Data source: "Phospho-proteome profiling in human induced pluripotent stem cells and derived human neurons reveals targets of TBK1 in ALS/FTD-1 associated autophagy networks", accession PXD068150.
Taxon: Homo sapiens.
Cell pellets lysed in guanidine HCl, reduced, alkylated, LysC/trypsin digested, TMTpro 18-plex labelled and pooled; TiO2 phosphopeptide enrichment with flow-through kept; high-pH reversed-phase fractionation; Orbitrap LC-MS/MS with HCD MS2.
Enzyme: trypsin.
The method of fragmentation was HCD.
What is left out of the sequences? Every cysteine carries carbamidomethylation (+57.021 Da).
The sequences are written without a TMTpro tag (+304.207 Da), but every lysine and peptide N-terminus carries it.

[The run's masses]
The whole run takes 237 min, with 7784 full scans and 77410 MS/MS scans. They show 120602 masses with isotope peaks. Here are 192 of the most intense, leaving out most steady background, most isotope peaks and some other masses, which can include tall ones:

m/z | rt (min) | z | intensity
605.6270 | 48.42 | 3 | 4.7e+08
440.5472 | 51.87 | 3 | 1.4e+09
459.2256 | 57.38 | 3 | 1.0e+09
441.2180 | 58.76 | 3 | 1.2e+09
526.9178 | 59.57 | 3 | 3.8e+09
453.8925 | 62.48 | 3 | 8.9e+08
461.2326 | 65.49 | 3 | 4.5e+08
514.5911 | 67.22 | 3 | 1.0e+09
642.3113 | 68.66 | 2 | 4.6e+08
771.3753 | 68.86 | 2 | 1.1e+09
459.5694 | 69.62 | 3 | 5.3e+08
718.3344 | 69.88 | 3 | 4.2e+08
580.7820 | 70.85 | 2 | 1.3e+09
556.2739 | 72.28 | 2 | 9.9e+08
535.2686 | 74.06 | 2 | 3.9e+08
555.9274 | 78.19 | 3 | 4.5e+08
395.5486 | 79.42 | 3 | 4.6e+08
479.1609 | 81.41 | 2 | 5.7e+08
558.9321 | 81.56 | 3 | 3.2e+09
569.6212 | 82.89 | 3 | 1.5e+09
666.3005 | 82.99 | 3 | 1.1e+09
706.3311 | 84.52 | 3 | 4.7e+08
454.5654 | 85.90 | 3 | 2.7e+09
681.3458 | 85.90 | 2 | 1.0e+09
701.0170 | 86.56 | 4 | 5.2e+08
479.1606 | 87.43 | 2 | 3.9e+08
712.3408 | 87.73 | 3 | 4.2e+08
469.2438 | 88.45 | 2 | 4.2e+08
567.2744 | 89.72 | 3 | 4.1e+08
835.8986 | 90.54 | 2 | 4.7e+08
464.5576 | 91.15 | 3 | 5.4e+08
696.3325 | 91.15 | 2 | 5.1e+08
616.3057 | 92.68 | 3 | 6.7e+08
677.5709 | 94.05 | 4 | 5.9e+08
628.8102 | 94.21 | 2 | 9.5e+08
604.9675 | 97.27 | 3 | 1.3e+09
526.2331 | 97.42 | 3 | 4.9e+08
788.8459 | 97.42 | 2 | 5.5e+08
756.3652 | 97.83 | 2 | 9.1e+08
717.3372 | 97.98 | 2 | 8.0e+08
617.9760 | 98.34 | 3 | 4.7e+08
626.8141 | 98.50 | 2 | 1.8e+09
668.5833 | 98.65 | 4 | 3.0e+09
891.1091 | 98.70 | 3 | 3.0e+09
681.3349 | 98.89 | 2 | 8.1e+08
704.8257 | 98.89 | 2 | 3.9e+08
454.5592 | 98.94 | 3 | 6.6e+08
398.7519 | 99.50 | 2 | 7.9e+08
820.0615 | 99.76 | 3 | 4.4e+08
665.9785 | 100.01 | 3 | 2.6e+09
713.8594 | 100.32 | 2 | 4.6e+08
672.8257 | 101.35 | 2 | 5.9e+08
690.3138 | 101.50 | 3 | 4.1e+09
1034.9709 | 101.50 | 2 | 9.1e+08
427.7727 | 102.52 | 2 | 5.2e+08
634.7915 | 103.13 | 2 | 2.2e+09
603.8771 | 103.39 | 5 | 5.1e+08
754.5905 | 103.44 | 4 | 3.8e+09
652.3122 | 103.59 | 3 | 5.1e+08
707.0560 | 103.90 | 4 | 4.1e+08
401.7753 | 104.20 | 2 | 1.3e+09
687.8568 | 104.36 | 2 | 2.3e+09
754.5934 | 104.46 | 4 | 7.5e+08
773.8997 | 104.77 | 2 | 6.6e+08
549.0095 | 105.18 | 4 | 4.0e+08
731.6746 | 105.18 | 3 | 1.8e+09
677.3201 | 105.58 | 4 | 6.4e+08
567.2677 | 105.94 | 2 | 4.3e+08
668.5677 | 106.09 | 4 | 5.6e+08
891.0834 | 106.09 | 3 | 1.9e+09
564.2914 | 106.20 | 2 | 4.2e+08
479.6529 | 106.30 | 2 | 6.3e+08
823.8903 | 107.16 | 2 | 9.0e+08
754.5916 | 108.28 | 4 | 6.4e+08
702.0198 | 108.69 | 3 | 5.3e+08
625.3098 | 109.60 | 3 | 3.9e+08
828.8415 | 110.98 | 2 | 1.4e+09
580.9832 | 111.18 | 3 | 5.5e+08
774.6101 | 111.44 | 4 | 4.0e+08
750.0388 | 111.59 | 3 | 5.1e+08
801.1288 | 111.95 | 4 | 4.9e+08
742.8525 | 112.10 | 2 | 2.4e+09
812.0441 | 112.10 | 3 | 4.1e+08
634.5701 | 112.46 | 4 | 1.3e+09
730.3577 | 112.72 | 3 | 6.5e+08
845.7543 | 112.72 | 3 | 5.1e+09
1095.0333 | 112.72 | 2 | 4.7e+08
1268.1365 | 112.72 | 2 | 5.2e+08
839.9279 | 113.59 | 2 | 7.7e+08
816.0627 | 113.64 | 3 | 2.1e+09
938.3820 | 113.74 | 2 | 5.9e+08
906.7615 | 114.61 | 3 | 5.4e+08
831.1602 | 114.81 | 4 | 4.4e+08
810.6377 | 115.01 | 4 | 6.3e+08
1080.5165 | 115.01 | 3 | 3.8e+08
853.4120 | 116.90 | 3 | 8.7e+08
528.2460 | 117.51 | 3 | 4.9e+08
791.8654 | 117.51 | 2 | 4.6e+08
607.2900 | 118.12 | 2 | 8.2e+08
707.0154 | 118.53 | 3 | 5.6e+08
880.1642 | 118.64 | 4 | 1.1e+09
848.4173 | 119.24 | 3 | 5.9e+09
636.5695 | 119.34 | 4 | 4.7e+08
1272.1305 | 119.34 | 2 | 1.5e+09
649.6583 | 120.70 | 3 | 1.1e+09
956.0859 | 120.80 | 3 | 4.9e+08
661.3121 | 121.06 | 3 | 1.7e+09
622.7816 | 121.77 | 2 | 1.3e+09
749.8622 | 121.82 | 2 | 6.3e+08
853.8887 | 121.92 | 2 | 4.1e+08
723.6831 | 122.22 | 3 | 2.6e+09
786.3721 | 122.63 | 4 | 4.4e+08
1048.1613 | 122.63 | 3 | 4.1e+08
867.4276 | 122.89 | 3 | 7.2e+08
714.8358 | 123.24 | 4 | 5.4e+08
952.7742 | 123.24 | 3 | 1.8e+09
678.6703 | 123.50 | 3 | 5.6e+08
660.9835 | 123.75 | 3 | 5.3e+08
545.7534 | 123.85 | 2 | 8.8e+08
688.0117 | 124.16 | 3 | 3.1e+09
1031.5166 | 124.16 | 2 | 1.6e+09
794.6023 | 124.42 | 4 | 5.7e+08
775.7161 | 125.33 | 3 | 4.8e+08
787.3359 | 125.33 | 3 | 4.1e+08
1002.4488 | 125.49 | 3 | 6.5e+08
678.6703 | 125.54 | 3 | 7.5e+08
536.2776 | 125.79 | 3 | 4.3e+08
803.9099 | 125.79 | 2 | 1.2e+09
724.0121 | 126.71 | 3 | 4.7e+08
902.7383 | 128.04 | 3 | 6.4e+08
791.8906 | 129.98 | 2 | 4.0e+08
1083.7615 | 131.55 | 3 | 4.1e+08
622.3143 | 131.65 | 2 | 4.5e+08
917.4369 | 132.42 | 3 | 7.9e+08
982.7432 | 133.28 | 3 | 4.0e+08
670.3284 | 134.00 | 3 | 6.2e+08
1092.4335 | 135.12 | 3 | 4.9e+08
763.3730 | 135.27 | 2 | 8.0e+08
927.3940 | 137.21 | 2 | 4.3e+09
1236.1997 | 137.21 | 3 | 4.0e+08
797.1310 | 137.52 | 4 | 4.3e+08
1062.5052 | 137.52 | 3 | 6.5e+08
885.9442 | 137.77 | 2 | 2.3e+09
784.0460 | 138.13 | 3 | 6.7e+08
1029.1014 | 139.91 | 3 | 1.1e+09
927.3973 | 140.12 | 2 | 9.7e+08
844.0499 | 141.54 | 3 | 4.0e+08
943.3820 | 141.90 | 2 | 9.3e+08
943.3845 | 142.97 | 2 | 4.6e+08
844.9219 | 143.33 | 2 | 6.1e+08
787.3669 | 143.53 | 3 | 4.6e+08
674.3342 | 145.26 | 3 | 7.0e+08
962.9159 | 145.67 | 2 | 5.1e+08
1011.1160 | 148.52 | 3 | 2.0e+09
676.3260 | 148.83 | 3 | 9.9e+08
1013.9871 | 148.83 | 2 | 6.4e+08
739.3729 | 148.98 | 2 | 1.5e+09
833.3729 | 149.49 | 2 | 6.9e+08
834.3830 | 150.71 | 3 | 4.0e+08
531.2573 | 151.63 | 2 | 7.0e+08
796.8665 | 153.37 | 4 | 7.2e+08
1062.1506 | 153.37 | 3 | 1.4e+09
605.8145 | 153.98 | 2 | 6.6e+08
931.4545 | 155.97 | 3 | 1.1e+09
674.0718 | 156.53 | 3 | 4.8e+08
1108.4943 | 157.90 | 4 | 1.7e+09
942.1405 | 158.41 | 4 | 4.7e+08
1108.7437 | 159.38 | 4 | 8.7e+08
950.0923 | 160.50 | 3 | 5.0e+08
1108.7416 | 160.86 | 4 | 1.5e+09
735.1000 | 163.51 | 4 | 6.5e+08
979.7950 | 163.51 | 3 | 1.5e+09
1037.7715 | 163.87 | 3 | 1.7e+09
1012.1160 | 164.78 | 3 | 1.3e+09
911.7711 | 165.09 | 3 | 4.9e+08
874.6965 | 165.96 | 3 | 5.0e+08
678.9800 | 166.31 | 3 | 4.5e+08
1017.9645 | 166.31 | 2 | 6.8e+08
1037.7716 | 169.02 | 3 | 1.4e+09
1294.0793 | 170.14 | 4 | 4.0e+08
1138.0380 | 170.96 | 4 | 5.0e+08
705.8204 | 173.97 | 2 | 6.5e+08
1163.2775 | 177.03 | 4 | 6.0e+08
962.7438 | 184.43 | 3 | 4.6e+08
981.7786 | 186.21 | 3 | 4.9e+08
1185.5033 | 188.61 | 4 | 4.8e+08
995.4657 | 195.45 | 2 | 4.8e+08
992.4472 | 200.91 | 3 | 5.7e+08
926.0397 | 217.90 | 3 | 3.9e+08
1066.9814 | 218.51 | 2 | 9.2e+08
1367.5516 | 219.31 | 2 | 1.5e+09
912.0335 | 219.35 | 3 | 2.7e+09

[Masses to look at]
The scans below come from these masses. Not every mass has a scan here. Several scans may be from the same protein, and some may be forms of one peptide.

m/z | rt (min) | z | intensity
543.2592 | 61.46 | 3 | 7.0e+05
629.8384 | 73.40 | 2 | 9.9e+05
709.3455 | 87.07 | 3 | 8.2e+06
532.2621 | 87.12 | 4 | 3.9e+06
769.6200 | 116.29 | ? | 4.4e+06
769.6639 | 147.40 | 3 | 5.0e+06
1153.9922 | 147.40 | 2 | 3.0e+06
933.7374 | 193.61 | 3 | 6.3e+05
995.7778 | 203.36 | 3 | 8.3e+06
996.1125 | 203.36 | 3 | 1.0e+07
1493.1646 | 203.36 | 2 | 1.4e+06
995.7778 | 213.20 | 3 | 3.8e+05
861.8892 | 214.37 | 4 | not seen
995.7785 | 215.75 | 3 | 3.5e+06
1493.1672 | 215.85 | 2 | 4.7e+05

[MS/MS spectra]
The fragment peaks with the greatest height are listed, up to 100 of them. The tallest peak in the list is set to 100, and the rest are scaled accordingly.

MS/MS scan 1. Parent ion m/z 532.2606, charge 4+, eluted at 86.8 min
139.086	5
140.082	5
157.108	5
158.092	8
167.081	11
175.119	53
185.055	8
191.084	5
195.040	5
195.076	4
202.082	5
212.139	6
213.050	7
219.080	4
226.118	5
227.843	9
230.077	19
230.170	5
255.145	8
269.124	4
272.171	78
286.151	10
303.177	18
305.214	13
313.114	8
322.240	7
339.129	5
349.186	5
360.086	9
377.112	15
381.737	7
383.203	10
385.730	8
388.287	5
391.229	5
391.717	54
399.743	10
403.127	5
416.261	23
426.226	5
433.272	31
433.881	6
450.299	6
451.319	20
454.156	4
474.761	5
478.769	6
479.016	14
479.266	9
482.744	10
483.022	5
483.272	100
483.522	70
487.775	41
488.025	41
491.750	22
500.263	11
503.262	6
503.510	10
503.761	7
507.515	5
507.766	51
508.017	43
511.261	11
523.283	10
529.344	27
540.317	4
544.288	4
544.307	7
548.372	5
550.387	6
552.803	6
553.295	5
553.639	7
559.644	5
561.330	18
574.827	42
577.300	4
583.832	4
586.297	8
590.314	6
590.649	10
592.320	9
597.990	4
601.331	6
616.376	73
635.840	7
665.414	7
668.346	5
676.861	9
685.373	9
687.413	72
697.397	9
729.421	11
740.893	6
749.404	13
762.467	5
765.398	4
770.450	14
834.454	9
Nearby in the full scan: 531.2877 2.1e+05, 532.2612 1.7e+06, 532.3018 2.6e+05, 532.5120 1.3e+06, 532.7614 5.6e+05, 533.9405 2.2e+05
Annotated peaks: y1-H2O at 157.11; y1-NH3 at 158.09; y1 at 175.12; y2-NH3 at 255.15; y2 at 272.17; cleaved tag at 305.21; y3-H2O at 383.20; y6^2 at 391.72; y7-H3PO4^2 at 426.23; b1 at 433.27; y10^3 at 433.88; p-H3PO4^4 at 507.77; p-H3PO4^4 13C at 508.02; int(PQRE) at 511.26; b7-H3PO4^2 at 540.32; b2-NH3 at 544.31; y9-H3PO4^2 at 552.80; b2 at 561.33; y10-H3PO4^2 at 601.33; y5-NH3 at 668.35; y5 at 685.37; b4-H3PO4 at 729.42; y6-NH3 at 765.40
Match: QQVS[Phospho]PPRS[Phospho]PQREPR
How sure: firm, 99%
Lower-ranked matches: none close

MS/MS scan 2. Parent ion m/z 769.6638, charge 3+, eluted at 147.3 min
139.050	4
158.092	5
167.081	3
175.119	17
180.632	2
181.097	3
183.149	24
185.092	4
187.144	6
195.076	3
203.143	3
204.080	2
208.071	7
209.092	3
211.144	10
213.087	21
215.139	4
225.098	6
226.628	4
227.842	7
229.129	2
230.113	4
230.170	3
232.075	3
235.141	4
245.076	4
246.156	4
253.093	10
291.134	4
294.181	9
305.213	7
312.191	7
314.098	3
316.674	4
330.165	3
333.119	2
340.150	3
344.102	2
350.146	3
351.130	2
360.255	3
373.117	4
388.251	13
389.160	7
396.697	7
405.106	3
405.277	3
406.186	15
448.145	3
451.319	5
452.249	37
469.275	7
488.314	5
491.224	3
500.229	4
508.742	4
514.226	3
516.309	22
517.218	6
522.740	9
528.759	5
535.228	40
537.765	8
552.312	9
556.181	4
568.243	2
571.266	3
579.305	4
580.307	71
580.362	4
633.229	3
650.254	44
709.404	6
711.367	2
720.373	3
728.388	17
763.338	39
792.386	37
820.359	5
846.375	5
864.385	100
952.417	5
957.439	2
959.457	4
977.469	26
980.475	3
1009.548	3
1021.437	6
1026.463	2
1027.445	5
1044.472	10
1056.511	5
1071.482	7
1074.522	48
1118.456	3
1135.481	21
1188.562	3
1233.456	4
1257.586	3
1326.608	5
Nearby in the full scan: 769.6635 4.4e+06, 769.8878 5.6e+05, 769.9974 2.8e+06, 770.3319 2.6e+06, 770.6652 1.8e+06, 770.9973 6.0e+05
Annotated peaks: y1-NH3 at 158.09; y1 at 175.12; int(PL-CO) at 183.15; int(PD-CO) at 185.09; int(LT-CO) at 187.14; int(CA-CO) at 204.08; int(PL) at 211.14; int(PD) at 213.09; int(LT) at 215.14; y2-NH3 at 229.13; int(CA) at 232.08; int(DE) at 245.08; y2 at 246.16; int(PLT-H2O) at 294.18; cleaved tag at 305.21; int(PLT) at 312.19; int(TLD) at 330.17; int(PDC) at 373.12; y3-NH3 at 389.16; int(DEC) at 405.11; y3 at 406.19; b1 at 452.25; b2-CH4SO at 516.31; y4-H2O at 517.22; y9-H2O^2 at 528.76; y4 at 535.23; y9^2 at 537.77; a2 at 552.31; b2 at 580.31; y5-NH3 at 633.23; y5 at 650.25; b4-CH4SO at 728.39; y6 at 763.34; b4 at 792.39; y7-H2O at 846.38; y7 at 864.39; b5 at 952.42; y8-H2O at 959.46; y8 at 977.47; b6-H3PO4 at 1021.44; y9-H2O at 1056.51; y9 at 1074.52; b7-H3PO4 at 1135.48; y10 at 1188.56; b7 at 1233.46; y11-H3PO4 at 1257.59
Match: M[Oxidation]QPDCS[Phospho]NPLTLDECAR
How sure: firm, 99%
Lower-ranked matches: none close

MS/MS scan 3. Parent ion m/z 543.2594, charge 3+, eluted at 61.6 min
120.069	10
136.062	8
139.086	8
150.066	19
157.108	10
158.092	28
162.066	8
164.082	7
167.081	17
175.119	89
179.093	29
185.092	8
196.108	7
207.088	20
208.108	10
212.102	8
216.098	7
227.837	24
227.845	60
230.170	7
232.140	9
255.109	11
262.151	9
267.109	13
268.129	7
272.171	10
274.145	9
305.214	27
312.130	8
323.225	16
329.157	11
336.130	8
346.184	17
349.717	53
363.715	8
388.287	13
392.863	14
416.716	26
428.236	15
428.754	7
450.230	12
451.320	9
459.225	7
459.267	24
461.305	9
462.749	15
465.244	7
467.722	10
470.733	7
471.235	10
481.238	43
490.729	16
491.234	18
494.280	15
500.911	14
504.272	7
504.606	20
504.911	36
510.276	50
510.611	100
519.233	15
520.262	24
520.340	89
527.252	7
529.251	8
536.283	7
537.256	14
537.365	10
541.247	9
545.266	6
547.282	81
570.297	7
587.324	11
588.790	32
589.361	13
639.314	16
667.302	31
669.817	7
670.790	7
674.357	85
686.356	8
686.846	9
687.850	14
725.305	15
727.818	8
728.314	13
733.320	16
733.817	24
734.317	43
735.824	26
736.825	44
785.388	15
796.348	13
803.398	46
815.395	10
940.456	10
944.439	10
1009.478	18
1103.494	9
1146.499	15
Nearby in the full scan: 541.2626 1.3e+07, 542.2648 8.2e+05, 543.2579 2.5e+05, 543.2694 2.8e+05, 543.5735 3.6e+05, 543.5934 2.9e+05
Annotated peaks: y1-H2O at 157.11; y1-NH3 at 158.09; y1 at 175.12; y2 at 262.15; y5^2 at 274.15; cleaved tag at 305.21; y7^2 at 416.72; y4 at 450.23; b1 at 465.24; y8^2 at 481.24; p-H2O^3 at 537.26; b6^2 at 541.25; y5 at 547.28; a3 at 639.31; b3 at 667.30; y6-NH3 at 686.36; b4 at 796.35; y7-NH3 at 815.40; y8-NH3 at 944.44; y10-NH3 at 1146.50
Match: CSDEERPSTSR
How sure: firm, 99%
Lower-ranked matches: none close

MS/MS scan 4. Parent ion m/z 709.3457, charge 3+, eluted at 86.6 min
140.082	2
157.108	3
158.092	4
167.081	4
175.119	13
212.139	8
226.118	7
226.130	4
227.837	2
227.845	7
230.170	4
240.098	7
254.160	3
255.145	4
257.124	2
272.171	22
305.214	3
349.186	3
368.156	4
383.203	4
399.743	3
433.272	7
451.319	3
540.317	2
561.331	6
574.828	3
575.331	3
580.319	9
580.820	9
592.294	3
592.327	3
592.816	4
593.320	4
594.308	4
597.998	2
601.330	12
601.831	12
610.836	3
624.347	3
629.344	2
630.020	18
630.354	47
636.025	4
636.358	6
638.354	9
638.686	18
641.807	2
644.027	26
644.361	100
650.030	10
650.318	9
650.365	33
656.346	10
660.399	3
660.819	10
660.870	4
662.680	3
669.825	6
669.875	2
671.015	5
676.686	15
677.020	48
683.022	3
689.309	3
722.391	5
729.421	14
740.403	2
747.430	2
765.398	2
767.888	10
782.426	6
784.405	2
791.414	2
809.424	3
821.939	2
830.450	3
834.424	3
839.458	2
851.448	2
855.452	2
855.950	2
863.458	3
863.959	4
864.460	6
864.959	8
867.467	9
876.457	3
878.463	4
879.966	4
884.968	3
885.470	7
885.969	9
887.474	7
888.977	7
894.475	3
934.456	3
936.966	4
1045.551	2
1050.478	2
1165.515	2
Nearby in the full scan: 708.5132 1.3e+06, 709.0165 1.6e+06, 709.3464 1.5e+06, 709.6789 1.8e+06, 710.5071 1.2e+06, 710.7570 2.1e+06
Same neutral mass as scan 1, in a different charge state and at about the same time. Shared peaks include that scan's b1, b2, y1 and y2.
Annotated peaks: y1-H2O at 157.11; y1-NH3 at 158.09; y1 at 175.12; y2-H2O at 254.16; y2-NH3 at 255.15; y2 at 272.17; cleaved tag at 305.21; y3-H2O at 383.20; b1 at 433.27; b7-H3PO4^2 at 540.32; b2 at 561.33; y10-H3PO4^2 at 601.33; y10-H3PO4^2 13C at 601.83; y10-NH3^2 at 641.81; y10^2 at 650.32; b3 at 660.40; p-H3PO4^3 at 676.69; b4-H3PO4 at 729.42; y6-NH3 at 765.40; y6 at 782.43; y7-H3PO4 at 851.45
Match: QQVS[Phospho]PPRS[Phospho]PQREPR
How sure: firm, 99%
Lower-ranked matches: none close

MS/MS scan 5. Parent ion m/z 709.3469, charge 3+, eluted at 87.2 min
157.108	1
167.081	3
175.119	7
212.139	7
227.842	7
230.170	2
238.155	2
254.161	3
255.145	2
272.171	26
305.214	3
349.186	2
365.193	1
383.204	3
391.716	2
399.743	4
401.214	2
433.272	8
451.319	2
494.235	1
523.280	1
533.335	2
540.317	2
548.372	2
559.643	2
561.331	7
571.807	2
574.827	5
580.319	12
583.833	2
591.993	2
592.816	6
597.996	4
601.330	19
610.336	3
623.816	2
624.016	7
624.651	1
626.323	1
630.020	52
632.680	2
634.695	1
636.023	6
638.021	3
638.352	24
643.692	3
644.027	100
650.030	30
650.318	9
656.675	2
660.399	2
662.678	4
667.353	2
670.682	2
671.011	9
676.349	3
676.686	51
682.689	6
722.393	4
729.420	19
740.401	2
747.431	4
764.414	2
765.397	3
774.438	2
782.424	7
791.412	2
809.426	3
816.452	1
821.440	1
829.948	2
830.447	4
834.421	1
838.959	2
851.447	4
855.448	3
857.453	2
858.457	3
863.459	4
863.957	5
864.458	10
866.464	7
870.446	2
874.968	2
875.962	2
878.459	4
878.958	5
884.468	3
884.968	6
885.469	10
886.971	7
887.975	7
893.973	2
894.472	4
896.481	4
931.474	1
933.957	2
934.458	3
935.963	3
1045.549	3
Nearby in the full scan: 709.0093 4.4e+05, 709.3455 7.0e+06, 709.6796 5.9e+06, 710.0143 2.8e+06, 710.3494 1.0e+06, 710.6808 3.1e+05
Same precursor as scan 4. Recurring here: that scan's b1, b2, b3, y1, y2, y6 and y10^2.
Annotated peaks: y1-H2O at 157.11; y1 at 175.12; y2-H2O at 254.16; y2-NH3 at 255.15; y2 at 272.17; cleaved tag at 305.21; y3-H2O at 383.20; y6^2 at 391.72; y3 at 401.21; b1 at 433.27; a2 at 533.34; b7-H3PO4^2 at 540.32; b2 at 561.33; y10-H3PO4^2 at 601.33; b8-H3PO4^2 at 623.82; y10^2 at 650.32; b3 at 660.40; p-H3PO4^3 at 676.69; b4-H3PO4 at 729.42; y6-H2O at 764.41; y6-NH3 at 765.40; y6 at 782.42; y7-H3PO4 at 851.45
Match: QQVS[Phospho]PPRS[Phospho]PQREPR
How sure: firm, 99%
Lower-ranked matches: none close

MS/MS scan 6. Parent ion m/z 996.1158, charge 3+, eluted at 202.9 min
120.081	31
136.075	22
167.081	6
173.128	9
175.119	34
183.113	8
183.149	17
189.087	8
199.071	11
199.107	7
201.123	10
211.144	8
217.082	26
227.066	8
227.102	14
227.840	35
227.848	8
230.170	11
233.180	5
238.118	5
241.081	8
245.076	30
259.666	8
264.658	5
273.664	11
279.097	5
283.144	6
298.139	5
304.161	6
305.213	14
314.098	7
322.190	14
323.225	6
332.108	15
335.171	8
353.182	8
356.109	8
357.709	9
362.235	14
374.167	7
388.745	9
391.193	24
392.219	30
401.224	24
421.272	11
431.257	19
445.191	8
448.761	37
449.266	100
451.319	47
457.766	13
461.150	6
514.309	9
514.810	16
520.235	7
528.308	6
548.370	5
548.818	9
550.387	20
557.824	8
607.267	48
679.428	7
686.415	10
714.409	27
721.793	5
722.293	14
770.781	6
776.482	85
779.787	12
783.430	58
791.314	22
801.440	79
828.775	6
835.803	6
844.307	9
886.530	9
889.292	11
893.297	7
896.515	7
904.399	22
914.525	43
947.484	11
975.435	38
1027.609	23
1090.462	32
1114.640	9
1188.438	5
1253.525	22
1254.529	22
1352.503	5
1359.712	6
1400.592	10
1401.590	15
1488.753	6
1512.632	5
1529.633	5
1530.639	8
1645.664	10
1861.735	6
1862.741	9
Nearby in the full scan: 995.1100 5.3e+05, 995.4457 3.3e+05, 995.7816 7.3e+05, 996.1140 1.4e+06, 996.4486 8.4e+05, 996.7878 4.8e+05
Annotated peaks: F immonium at 120.08; Y immonium at 136.08; int(SI-CO) at 173.13; y1 at 175.12; int(SI-H2O) at 183.11; int(SE-CO) at 189.09; int(SE-H2O) at 199.07; int(SI) at 201.12; int(SE) at 217.08; int(ED-H2O) at 227.07; int(ED) at 245.08; int(YD) at 279.10; y2 at 304.16; cleaved tag at 305.21; int(SED-H2O) at 314.10; int(SED) at 332.11; int(SPPA) at 353.18; b1 at 362.24; y3-NH3 at 374.17; y3 at 391.19; a2 at 421.27; b2-H2O at 431.26; int(LSED) at 445.19; b2 at 449.27; int(SEDE) at 461.15; y4 at 520.24; b3-H2O at 528.31; y5 at 607.27; a5 at 686.42; b5 at 714.41; y6 at 722.29; b6-H2O at 783.43; y7-H3PO4 at 791.31; b6 at 801.44; a7 at 886.53; y7 at 889.29; b7-H2O at 896.52; y8-H3PO4 at 904.40; b7 at 914.53; y9-H3PO4 at 975.44; b8 at 1027.61; y10-H3PO4 at 1090.46; b9 at 1114.64; y10 at 1188.44; y11-H3PO4 at 1253.53; y11-H3PO4 13C at 1254.53; y12-H3PO4 at 1400.59; y12-H3PO4 13C at 1401.59; y13-H3PO4 at 1529.63; y13-H3PO4 13C at 1530.64
Match: GSPPASILSEDEFYDALS[Phospho]DSESER at M+1
How sure: firm, 99%
Lower-ranked matches: none close

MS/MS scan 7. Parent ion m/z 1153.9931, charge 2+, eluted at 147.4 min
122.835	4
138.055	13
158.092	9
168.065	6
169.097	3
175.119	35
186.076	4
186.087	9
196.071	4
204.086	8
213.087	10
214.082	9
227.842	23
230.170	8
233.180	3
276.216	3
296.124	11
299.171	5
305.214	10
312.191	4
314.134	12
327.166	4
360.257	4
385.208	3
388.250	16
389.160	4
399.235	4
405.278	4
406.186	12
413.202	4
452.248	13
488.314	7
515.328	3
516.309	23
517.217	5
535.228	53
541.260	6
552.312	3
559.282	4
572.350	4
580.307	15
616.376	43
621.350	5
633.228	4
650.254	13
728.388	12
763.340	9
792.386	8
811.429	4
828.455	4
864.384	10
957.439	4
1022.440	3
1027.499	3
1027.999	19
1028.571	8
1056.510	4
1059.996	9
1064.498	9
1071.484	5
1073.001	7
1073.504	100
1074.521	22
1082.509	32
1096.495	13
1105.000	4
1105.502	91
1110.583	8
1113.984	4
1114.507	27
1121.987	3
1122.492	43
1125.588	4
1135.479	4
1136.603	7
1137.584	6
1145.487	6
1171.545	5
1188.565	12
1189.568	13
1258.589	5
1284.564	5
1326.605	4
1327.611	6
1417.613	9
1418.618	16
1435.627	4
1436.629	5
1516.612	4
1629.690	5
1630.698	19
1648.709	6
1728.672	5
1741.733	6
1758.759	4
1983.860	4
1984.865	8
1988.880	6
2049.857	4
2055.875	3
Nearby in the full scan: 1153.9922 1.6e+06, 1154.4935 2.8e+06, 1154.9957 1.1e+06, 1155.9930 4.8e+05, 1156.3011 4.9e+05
The same neutral mass as scan 2, in a different charge state and at about the same time. Shared peaks include that scan's y1, y3, y4, y5, y6, y7, y9 and y10.
Annotated peaks: y1-NH3 at 158.09; y1 at 175.12; cleaved tag at 305.21; int(PLT) at 312.19; y3-NH3 at 389.16; y3 at 406.19; b1 at 452.25; b2-CH4SO at 516.31; y4-H2O at 517.22; y4 at 535.23; a2 at 552.31; b2 at 580.31; y5-NH3 at 633.23; y5 at 650.25; b4-CH4SO at 728.39; y6 at 763.34; b4 at 792.39; y7 at 864.38; y9-H2O at 1056.51; y9 at 1074.52; p-H3PO4^2 at 1105.00; p-CH4SO^2 at 1121.99; b7-H3PO4 at 1135.48; y10-NH3 at 1171.55; y10 at 1188.57; y10 13C at 1189.57; y12-H3PO4 at 1417.61; y14-H3PO4 at 1629.69
Match: M[Oxidation]QPDCS[Phospho]NPLTLDECAR
How sure: firm, 99%
Lower-ranked matches: none close

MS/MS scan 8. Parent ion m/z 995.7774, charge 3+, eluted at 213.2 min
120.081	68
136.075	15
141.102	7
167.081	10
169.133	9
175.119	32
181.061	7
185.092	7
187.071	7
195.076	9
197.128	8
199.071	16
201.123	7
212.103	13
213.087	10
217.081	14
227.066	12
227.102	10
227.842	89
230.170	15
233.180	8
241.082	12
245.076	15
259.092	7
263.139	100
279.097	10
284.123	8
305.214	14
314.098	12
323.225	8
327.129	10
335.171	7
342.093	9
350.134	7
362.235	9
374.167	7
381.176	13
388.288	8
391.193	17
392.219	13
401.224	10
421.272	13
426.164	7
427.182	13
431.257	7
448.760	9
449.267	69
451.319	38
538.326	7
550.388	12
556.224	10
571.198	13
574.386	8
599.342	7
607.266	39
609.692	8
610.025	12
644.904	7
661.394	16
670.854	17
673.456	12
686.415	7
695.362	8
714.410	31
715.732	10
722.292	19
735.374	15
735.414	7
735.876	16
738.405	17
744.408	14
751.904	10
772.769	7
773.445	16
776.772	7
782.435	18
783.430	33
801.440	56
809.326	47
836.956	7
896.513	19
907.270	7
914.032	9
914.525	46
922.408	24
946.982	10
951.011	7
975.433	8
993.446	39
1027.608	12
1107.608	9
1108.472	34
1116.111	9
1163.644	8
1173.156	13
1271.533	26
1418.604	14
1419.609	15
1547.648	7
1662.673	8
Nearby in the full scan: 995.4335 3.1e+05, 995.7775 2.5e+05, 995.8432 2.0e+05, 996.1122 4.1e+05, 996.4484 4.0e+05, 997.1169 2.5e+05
Annotated peaks: F immonium at 120.08; Y immonium at 136.08; int(SP-H2O) at 167.08; y1 at 175.12; int(SP) at 185.09; int(DA) at 187.07; int(SE-H2O) at 199.07; int(SI) at 201.12; int(SE) at 217.08; int(ED-H2O) at 227.07; int(ED) at 245.08; int(YD) at 279.10; cleaved tag at 305.21; int(YDA) at 350.13; b1 at 362.24; y3-NH3 at 374.17; y3 at 391.19; a2 at 421.27; int(FYD) at 426.16; b2-H2O at 431.26; b2 at 449.27; y5 at 607.27; a5 at 686.42; b5 at 714.41; y6 at 722.29; a6 at 773.45; b6-H2O at 783.43; b6 at 801.44; y7 at 809.33; b7-H2O at 896.51; b7 at 914.53; y8 at 922.41; y9-H2O at 975.43; y9 at 993.45; b8 at 1027.61; y10 at 1108.47; y11 at 1271.53; y12 at 1418.60; y12 13C at 1419.61; y13 at 1547.65; y14 at 1662.67
Match: GSPPASILS[Phospho]EDEFYDALSDSESER
How sure: firm, 99%
Lower-ranked matches: none close

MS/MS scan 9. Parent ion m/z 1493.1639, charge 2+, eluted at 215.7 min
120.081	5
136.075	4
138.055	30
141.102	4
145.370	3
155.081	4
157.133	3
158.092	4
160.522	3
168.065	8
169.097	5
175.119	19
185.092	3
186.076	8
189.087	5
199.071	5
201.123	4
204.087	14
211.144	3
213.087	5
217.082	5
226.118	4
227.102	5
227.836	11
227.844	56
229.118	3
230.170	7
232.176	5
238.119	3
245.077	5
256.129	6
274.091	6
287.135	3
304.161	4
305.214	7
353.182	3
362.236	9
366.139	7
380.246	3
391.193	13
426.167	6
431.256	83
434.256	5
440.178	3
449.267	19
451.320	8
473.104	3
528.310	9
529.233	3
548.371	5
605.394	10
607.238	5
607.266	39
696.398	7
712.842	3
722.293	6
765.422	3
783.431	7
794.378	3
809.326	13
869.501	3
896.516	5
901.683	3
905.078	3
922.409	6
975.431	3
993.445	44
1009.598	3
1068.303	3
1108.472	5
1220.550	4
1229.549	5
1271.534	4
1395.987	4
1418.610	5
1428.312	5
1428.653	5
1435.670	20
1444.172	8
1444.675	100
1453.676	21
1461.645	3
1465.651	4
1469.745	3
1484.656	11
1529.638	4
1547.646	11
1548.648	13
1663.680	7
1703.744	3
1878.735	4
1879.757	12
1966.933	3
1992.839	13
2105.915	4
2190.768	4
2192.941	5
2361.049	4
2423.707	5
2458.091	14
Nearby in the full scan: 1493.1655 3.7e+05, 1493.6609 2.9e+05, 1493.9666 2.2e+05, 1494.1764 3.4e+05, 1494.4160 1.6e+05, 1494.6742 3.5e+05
The same neutral mass as scan 8, in a different charge state, but 3 min later. A modification may sit on another residue here, which would move the fragments between the two sites. Recurring here: that scan's y6, y7, y8, y9, y10, y11, y12 and y13.
Annotated peaks: F immonium at 120.08; Y immonium at 136.08; y1-NH3 at 158.09; y1 at 175.12; int(PAS-H2O) at 238.12; int(PAS) at 256.13; y2-NH3 at 287.14; y2 at 304.16; cleaved tag at 305.21; int(PPAS) at 353.18; b1 at 362.24; y3 at 391.19; int(FYD) at 426.17; b2-H3PO4 at 431.26; int(EFY) at 440.18; b3-H3PO4 at 528.31; b2 at 529.23; y5 at 607.27; b5-H3PO4 at 696.40; y6 at 722.29; b6-H3PO4 at 783.43; b5 at 794.38; y7 at 809.33; b7-H3PO4 at 896.52; y8 at 922.41; y9-H2O at 975.43; y9 at 993.45; b8-H3PO4 at 1009.60; y10 at 1108.47; y11 at 1271.53; y12 at 1418.61; p-H3PO4^2 at 1444.17; b12-H3PO4 at 1469.75; p-NH3^2 at 1484.66; y13-H2O at 1529.64; y13 at 1547.65; y13 13C at 1548.65; y16 at 1878.74; b19-H2O at 2361.05
Match: GS[Phospho]PPASILSEDEFYDALSDSESER
How sure: firm, 99%
Lower-ranked matches: none close

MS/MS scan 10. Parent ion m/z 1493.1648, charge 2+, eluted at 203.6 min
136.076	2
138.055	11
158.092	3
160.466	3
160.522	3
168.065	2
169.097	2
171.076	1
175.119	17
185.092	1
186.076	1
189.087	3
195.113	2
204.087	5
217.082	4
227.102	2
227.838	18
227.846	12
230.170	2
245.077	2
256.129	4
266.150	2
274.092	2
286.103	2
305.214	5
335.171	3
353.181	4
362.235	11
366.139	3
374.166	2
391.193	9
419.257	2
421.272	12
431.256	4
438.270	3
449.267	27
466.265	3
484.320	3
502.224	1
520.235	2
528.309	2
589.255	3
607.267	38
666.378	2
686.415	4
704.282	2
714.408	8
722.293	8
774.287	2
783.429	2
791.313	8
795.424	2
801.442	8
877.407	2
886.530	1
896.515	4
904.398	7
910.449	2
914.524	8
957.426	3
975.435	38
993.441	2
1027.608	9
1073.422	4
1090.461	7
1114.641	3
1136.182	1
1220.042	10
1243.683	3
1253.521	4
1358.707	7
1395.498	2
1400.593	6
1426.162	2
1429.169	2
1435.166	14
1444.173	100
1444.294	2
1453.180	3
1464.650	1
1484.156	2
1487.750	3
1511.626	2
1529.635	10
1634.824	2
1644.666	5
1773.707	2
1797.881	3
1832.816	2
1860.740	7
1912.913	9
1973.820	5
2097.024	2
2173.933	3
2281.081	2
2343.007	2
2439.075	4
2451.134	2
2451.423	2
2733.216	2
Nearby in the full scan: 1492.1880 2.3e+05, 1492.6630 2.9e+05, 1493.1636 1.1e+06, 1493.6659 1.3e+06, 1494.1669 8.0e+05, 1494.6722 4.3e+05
Same precursor as scan 9, but 12 min earlier. A modification may sit on another residue here, which would move the fragments between the two sites. Shared peaks include that scan's b1, y1, y3, y5 and y6.
Annotated peaks: Y immonium at 136.08; y1-NH3 at 158.09; int(PA) at 169.10; y1 at 175.12; int(SP) at 185.09; int(SE-CO) at 189.09; int(PP) at 195.11; int(SE) at 217.08; int(ED) at 245.08; int(PAS) at 256.13; int(PPA) at 266.15; cleaved tag at 305.21; int(SPPA) at 353.18; b1 at 362.24; y3-NH3 at 374.17; y3 at 391.19; a2 at 421.27; b2-H2O at 431.26; b2 at 449.27; int(PPASI) at 466.27; y4-H2O at 502.22; y4 at 520.24; b3-H2O at 528.31; y5-H2O at 589.26; y5 at 607.27; a5 at 686.42; y6-H2O at 704.28; b5 at 714.41; y6 at 722.29; b6-H2O at 783.43; y7-H3PO4 at 791.31; b6 at 801.44; a7 at 886.53; b7-H2O at 896.52; y8-H3PO4 at 904.40; b7 at 914.52; y9-H3PO4 at 975.44; b8 at 1027.61; y9 at 1073.42; y10-H3PO4 at 1090.46; b9 at 1114.64; y22-H3PO4^2 at 1220.04; b10 at 1243.68; y11-H3PO4 at 1253.52; b11 at 1358.71; y12-H3PO4 at 1400.59; p-H3PO4^2 at 1444.17; p-H2O^2 at 1484.16; b12 at 1487.75; y13-H3PO4 at 1529.64; b13 at 1634.82; y14-H3PO4 at 1644.67; y15-H3PO4 at 1773.71; b14 at 1797.88; y16-H3PO4 at 1860.74; b15 at 1912.91; y17-H3PO4 at 1973.82; b17 at 2097.02; y19-H3PO4 at 2173.93; b19-H3PO4 at 2281.08; y22-H3PO4 at 2439.08
Match: GSPPASILSEDEFYDALS[Phospho]DSESER
How sure: firm, 99%
Lower-ranked matches: none close

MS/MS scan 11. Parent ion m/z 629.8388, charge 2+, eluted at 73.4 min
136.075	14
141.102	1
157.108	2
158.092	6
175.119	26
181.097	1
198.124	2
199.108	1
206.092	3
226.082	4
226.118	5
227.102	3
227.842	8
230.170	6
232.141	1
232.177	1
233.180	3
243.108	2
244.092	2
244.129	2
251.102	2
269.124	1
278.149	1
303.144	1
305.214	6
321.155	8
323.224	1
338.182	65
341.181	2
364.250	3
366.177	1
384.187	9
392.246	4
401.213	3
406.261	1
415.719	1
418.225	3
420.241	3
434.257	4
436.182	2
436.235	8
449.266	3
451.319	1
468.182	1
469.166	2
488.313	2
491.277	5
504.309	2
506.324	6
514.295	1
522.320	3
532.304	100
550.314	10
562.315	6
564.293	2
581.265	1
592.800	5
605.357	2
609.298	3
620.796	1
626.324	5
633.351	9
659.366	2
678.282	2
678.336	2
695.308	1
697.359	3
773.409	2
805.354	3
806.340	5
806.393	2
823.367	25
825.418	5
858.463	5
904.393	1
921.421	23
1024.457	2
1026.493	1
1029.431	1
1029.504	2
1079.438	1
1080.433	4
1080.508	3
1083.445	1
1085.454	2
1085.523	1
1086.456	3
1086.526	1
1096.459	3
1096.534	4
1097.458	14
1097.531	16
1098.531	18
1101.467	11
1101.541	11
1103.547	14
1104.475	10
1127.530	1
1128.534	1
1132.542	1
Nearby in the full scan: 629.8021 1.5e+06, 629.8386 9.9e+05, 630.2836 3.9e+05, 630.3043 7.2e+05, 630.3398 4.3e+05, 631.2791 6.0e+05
Annotated peaks: y1-H2O at 157.11; y1-NH3 at 158.09; y1 at 175.12; cleaved tag at 305.21; y3-NH3 at 384.19; y3 at 401.21; a1 at 406.26; b1 at 434.26; b2 at 562.32; a3 at 605.36; y5-NH3 at 609.30; y5 at 626.32; b3 at 633.35; y6 at 697.36; y7 at 825.42; b5 at 858.46
Match: EQAPQPER
How sure: good, 90%
Lower-ranked matches: none close

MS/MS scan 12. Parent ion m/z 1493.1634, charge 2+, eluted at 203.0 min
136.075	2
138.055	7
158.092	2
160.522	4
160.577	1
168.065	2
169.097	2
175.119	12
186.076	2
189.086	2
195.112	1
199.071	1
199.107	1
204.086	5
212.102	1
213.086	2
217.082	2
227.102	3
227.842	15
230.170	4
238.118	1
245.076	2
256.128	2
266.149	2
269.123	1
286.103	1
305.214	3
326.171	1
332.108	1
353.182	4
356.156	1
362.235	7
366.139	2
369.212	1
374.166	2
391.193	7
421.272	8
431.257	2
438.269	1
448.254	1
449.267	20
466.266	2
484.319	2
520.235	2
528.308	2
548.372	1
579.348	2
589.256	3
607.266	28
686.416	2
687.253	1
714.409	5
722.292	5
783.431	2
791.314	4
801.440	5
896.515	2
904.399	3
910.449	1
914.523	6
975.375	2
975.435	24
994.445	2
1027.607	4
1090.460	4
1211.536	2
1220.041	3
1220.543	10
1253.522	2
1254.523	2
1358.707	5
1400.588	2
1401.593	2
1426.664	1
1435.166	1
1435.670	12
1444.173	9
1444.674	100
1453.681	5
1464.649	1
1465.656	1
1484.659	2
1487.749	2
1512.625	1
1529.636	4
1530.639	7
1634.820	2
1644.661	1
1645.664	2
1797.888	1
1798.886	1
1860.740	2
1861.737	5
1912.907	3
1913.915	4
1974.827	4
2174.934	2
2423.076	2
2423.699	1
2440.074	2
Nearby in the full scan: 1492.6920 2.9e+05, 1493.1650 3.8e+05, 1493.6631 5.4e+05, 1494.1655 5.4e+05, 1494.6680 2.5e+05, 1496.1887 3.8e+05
The same precursor as scan 9, but 13 min earlier. A modification may sit on another residue here, which would move the fragments between the two sites. Recurring here: that scan's b1, y1, y3, y5 and y6.
Annotated peaks: Y immonium at 136.08; y1-NH3 at 158.09; int(PA) at 169.10; y1 at 175.12; int(SE-CO) at 189.09; int(PP) at 195.11; int(SE-H2O) at 199.07; int(SE) at 217.08; int(PAS-H2O) at 238.12; int(ED) at 245.08; int(PAS) at 256.13; int(PPA) at 266.15; cleaved tag at 305.21; int(SED) at 332.11; int(SPPA) at 353.18; b1 at 362.24; int(PASI) at 369.21; y3-NH3 at 374.17; y3 at 391.19; a2 at 421.27; b2-H2O at 431.26; b2 at 449.27; int(PPASI) at 466.27; y4 at 520.24; b3-H2O at 528.31; int(PPASIL) at 579.35; y5-H2O at 589.26; y5 at 607.27; a5 at 686.42; b5 at 714.41; y6 at 722.29; b6-H2O at 783.43; y7-H3PO4 at 791.31; b6 at 801.44; b7-H2O at 896.52; y8-H3PO4 at 904.40; b7 at 914.52; y9-H3PO4 at 975.44; b8 at 1027.61; y10-H3PO4 at 1090.46; y22-H3PO4^2 at 1220.04; y11-H3PO4 at 1253.52; y11-H3PO4 13C at 1254.52; b11 at 1358.71; y12-H3PO4 at 1400.59; y12-H3PO4 13C at 1401.59; p-H3PO4^2 at 1444.17; p-NH3^2 at 1484.66; b12 at 1487.75; y13-H3PO4 at 1529.64; b13 at 1634.82; y14-H3PO4 at 1644.66; y14-H3PO4 13C at 1645.66; b14 at 1797.89; b14 13C at 1798.89; y16-H3PO4 at 1860.74; y16-H3PO4 13C at 1861.74; b15 at 1912.91; b15 13C at 1913.92
Match: GSPPASILSEDEFYDALS[Phospho]DSESER
How sure: firm, 99%
Lower-ranked matches: none close

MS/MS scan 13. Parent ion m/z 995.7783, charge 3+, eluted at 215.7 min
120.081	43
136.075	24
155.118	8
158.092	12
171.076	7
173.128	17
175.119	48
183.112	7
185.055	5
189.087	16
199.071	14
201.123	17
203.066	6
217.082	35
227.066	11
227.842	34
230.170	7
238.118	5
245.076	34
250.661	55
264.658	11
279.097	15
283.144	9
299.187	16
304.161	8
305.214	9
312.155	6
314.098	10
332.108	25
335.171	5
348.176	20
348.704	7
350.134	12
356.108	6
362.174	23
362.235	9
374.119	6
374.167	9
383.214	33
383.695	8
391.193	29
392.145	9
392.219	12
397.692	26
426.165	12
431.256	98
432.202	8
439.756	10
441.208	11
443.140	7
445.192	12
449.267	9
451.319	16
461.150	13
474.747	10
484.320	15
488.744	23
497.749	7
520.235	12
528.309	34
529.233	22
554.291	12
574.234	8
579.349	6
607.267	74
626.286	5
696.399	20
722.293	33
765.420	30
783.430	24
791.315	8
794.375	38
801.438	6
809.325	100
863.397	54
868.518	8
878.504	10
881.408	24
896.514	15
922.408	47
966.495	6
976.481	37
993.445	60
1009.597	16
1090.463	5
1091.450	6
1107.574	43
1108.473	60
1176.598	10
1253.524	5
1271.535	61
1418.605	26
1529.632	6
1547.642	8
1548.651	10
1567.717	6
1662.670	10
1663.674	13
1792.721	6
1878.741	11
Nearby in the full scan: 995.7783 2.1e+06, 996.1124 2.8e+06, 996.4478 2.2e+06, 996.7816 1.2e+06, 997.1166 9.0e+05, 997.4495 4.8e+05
Same neutral mass as scan 9, in a different charge state and at about the same time. The peaks in common include that scan's y7, y8, y9, y10, y11, y12, y13 and y16.
Annotated peaks: F immonium at 120.08; Y immonium at 136.08; y1-NH3 at 158.09; int(SI-CO) at 173.13; y1 at 175.12; int(SI-H2O) at 183.11; int(SD-H2O) at 185.06; int(SE-CO) at 189.09; int(SE-H2O) at 199.07; int(SI) at 201.12; int(SD) at 203.07; int(SE) at 217.08; int(ED-H2O) at 227.07; int(ED) at 245.08; int(YD) at 279.10; y2 at 304.16; cleaved tag at 305.21; int(SED-H2O) at 314.10; int(SED) at 332.11; int(YDA) at 350.13; int(EDE-H2O) at 356.11; b1 at 362.24; int(EDE) at 374.12; y3-NH3 at 374.17; y3 at 391.19; int(DEF) at 392.15; int(FYD) at 426.17; b2-H3PO4 at 431.26; int(LSED) at 445.19; int(SEDE) at 461.15; y4 at 520.24; b3-H3PO4 at 528.31; b2 at 529.23; int(PPASIL) at 579.35; y5 at 607.27; b3 at 626.29; b5-H3PO4 at 696.40; y6 at 722.29; b6-H3PO4 at 783.43; y7-H2O at 791.32; b5 at 794.38; y7 at 809.33; b6-H2O at 863.40; b6 at 881.41; b7-H3PO4 at 896.51; y8 at 922.41; b7-H2O at 976.48; y9 at 993.45; b8-H3PO4 at 1009.60; y10-H2O at 1090.46; y10-NH3 at 1091.45; b8 at 1107.57; y10 at 1108.47; b9-H2O at 1176.60; y11-H2O at 1253.52; y11 at 1271.54; y12 at 1418.61; y13-H2O at 1529.63; y13 at 1547.64; y13 13C at 1548.65; b12 at 1567.72; y14 at 1662.67; y14 13C at 1663.67; y16 at 1878.74
Match: GS[Phospho]PPASILSEDEFYDALSDSESER
How sure: firm, 99%
Lower-ranked matches: none close

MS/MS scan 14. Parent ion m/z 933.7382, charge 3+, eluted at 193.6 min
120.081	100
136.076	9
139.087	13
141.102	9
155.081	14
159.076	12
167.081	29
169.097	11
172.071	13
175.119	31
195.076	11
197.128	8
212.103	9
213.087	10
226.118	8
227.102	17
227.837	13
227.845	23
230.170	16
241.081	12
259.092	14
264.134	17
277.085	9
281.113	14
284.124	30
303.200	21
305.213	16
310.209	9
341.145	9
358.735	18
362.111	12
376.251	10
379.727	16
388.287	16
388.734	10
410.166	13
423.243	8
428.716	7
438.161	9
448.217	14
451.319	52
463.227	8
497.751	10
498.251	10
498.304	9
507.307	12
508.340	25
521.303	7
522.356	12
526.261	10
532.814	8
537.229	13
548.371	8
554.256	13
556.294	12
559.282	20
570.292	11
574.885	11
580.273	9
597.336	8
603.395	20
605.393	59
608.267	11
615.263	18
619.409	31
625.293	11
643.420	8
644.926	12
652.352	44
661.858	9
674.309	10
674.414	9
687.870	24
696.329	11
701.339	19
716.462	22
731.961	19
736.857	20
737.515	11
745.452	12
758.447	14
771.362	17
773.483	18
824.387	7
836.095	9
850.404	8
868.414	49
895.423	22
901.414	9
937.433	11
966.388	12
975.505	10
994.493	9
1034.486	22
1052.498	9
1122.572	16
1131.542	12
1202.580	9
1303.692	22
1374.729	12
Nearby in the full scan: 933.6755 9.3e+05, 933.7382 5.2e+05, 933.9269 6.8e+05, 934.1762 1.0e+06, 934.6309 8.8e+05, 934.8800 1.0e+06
Annotated peaks: F immonium at 120.08; y1 at 175.12; int(DAP) at 284.12; cleaved tag at 305.21; int(PPS[Phospho]) at 362.11; b4-H3PO4^2 at 379.73; b5-H3PO4^2 at 423.24; b4^2 at 428.72; b5-H2O^2 at 463.23; b7-H3PO4^2 at 521.30; y5-H3PO4 at 559.28; b7^2 at 570.29; y11-H3PO4^2 at 615.26; b3-H3PO4 at 643.42; b9-H3PO4^2 at 652.35; y6-H3PO4 at 674.31; b10-H3PO4^2 at 687.87; b9^2 at 701.34; b10^2 at 736.86; b4-H3PO4 at 758.45; y7-H3PO4 at 771.36; y8-H3PO4 at 868.41; y8 at 966.39; b9-H3PO4 at 1303.69; b10-H3PO4 at 1374.73
Match: RLS[Phospho]DSPVFDAPPS[Phospho]PPDSLS[Phospho]DR
How sure: tentative, 45%
Lower-ranked matches: RLS[Phospho]DSPVFDAPPS[Phospho]PPDS[Phospho]LSDR (speculative, 35%)

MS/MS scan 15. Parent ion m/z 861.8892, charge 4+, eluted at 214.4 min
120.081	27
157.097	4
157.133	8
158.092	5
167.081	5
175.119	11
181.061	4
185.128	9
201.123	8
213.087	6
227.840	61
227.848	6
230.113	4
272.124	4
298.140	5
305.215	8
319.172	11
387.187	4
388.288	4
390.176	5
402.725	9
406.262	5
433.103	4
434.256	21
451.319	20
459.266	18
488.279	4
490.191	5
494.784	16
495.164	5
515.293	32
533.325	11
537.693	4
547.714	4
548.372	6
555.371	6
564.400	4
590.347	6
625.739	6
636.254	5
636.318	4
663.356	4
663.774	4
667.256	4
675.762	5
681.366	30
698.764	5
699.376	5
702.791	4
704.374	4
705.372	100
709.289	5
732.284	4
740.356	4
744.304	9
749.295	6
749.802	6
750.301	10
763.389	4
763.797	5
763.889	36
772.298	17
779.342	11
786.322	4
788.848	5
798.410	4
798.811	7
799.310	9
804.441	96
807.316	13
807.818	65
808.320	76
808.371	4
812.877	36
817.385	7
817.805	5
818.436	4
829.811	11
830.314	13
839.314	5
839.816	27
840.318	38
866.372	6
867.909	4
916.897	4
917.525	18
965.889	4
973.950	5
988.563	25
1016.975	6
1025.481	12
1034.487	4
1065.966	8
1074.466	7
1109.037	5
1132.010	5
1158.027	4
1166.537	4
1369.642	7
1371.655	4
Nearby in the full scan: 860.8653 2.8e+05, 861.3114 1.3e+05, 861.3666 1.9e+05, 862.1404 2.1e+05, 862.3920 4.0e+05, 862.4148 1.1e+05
Annotated peaks: y1-NH3 at 158.09; y1 at 175.12; int(VGD) at 272.12; cleaved tag at 305.22; y3 at 319.17; int(ALSD) at 387.19; y7^2 at 390.18; a1 at 406.26; b1 at 434.26; y5 at 515.29; b2 at 533.33; b3 at 590.35; y7-H3PO4 at 681.37; b4 at 705.37; y7 at 779.34; y15-NH3^2 at 788.85; b5 at 804.44; b6 at 917.53; y18-H3PO4^2 at 965.89; b7 at 988.56
Match: EVGDVIALSDITS[Phospho]S[Phospho]GAADRSQEPS[Phospho]PVGSR
How sure: speculative, 15%
Lower-ranked matches: EVGDVIALSDITS[Phospho]SGAADRS[Phospho]QEPS[Phospho]PVGSR (speculative, 15%); EVGDVIALSDITSS[Phospho]GAADRS[Phospho]QEPS[Phospho]PVGSR (speculative, 10%); EVGDVIALSDIT[Phospho]S[Phospho]SGAADRSQEPS[Phospho]PVGSR (speculative, 10%)

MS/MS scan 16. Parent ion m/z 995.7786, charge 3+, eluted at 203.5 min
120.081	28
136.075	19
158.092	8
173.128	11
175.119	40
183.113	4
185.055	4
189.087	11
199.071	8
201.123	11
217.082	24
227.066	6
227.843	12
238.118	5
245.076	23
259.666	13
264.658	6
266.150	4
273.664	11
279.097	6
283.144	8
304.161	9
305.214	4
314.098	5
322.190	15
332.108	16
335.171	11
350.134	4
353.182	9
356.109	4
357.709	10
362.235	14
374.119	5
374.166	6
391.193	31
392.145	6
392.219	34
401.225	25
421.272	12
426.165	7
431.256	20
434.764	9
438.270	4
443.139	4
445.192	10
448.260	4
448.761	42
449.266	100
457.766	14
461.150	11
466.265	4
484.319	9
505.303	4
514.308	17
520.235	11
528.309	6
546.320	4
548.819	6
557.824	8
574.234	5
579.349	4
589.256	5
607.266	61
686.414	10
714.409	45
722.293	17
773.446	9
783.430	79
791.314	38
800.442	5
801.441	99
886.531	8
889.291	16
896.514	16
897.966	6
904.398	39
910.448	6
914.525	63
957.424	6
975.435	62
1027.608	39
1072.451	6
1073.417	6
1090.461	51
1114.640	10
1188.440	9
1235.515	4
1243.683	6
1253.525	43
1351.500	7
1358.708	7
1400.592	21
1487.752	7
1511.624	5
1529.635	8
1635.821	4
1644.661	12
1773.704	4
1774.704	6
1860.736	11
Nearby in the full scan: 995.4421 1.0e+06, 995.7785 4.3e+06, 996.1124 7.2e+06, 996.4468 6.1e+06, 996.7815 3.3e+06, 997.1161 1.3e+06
Same neutral mass as scan 9, at another charge, but 12 min earlier. A modification may sit on another residue here, which would move the fragments between the two sites. Shared peaks include that scan's b1, y1, y2, y3, y5 and y6.
Annotated peaks: F immonium at 120.08; Y immonium at 136.08; y1-NH3 at 158.09; int(SI-CO) at 173.13; y1 at 175.12; int(SI-H2O) at 183.11; int(SE-CO) at 189.09; int(SE-H2O) at 199.07; int(SI) at 201.12; int(SE) at 217.08; int(ED-H2O) at 227.07; int(ED) at 245.08; int(PPA) at 266.15; int(YD) at 279.10; y2 at 304.16; cleaved tag at 305.21; int(SED-H2O) at 314.10; int(SED) at 332.11; int(YDA) at 350.13; int(SPPA) at 353.18; int(EDE-H2O) at 356.11; b1 at 362.24; int(EDE) at 374.12; y3-NH3 at 374.17; y3 at 391.19; int(DEF) at 392.15; a2 at 421.27; int(FYD) at 426.17; b2-H2O at 431.26; int(LSED) at 445.19; b2 at 449.27; int(SEDE) at 461.15; int(PPASI) at 466.27; y4 at 520.24; b3-H2O at 528.31; b3 at 546.32; int(PPASIL) at 579.35; y5-H2O at 589.26; y5 at 607.27; a5 at 686.41; b5 at 714.41; y6 at 722.29; a6 at 773.45; b6-H2O at 783.43; y7-H3PO4 at 791.31; b6 at 801.44; a7 at 886.53; y7 at 889.29; b7-H2O at 896.51; y8-H3PO4 at 904.40; b7 at 914.53; y9-H3PO4 at 975.44; b8 at 1027.61; y9 at 1073.42; y10-H3PO4 at 1090.46; b9 at 1114.64; y10 at 1188.44; b10 at 1243.68; y11-H3PO4 at 1253.53; y11 at 1351.50; b11 at 1358.71; y12-H3PO4 at 1400.59; b12 at 1487.75; y13-H3PO4 at 1529.64; y14-H3PO4 at 1644.66; y15-H3PO4 at 1773.70; y15-H3PO4 13C at 1774.70; y16-H3PO4 at 1860.74
Match: GSPPASILSEDEFYDALS[Phospho]DSESER
How sure: firm, 99%
Lower-ranked matches: none close

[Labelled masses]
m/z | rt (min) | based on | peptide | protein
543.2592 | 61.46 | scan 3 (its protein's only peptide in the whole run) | CSDEERPSTSR | FBXO38 (rests on one peptide)
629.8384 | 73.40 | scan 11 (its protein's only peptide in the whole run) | EQAPQPER | RECQL5 (rests on one peptide)
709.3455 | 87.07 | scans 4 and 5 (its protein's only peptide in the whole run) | QQVS[Phospho]PPRS[Phospho]PQREPR | SYDE2 (rests on one peptide)
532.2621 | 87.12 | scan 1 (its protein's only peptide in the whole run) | QQVS[Phospho]PPRS[Phospho]PQREPR | SYDE2 (rests on one peptide)
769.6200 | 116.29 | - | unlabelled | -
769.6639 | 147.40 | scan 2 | M[Oxidation]QPDCS[Phospho]NPLTLDECAR | TFIP11
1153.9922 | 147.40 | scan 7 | M[Oxidation]QPDCS[Phospho]NPLTLDECAR | TFIP11
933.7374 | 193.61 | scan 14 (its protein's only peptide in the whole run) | RLS[Phospho]DSPVFDAPPS[Phospho]PPDSLS[Phospho]DR (only a guess) | ZFP36L2, if the peptide is right (rests on one peptide)
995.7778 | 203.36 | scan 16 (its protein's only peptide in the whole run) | GSPPASILSEDEFYDALS[Phospho]DSESER | OSBPL1A (rests on one peptide)
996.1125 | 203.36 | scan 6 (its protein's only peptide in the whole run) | GSPPASILSEDEFYDALS[Phospho]DSESER at M+1 | OSBPL1A (rests on one peptide)
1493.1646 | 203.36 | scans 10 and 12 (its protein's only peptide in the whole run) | GSPPASILSEDEFYDALS[Phospho]DSESER | OSBPL1A (rests on one peptide)
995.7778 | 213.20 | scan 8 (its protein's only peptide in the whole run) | GSPPASILS[Phospho]EDEFYDALSDSESER | OSBPL1A (rests on one peptide)
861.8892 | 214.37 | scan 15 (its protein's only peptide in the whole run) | EVGDVIALSDITS[Phospho]S[Phospho]GAADRSQEPS[Phospho]PVGSR (only a guess) | GRAMD1A, if the peptide is right (rests on one peptide)
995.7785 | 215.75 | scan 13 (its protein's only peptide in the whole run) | GS[Phospho]PPASILSEDEFYDALSDSESER | OSBPL1A (rests on one peptide)
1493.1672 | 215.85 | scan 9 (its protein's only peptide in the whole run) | GS[Phospho]PPASILSEDEFYDALSDSESER | OSBPL1A (rests on one peptide)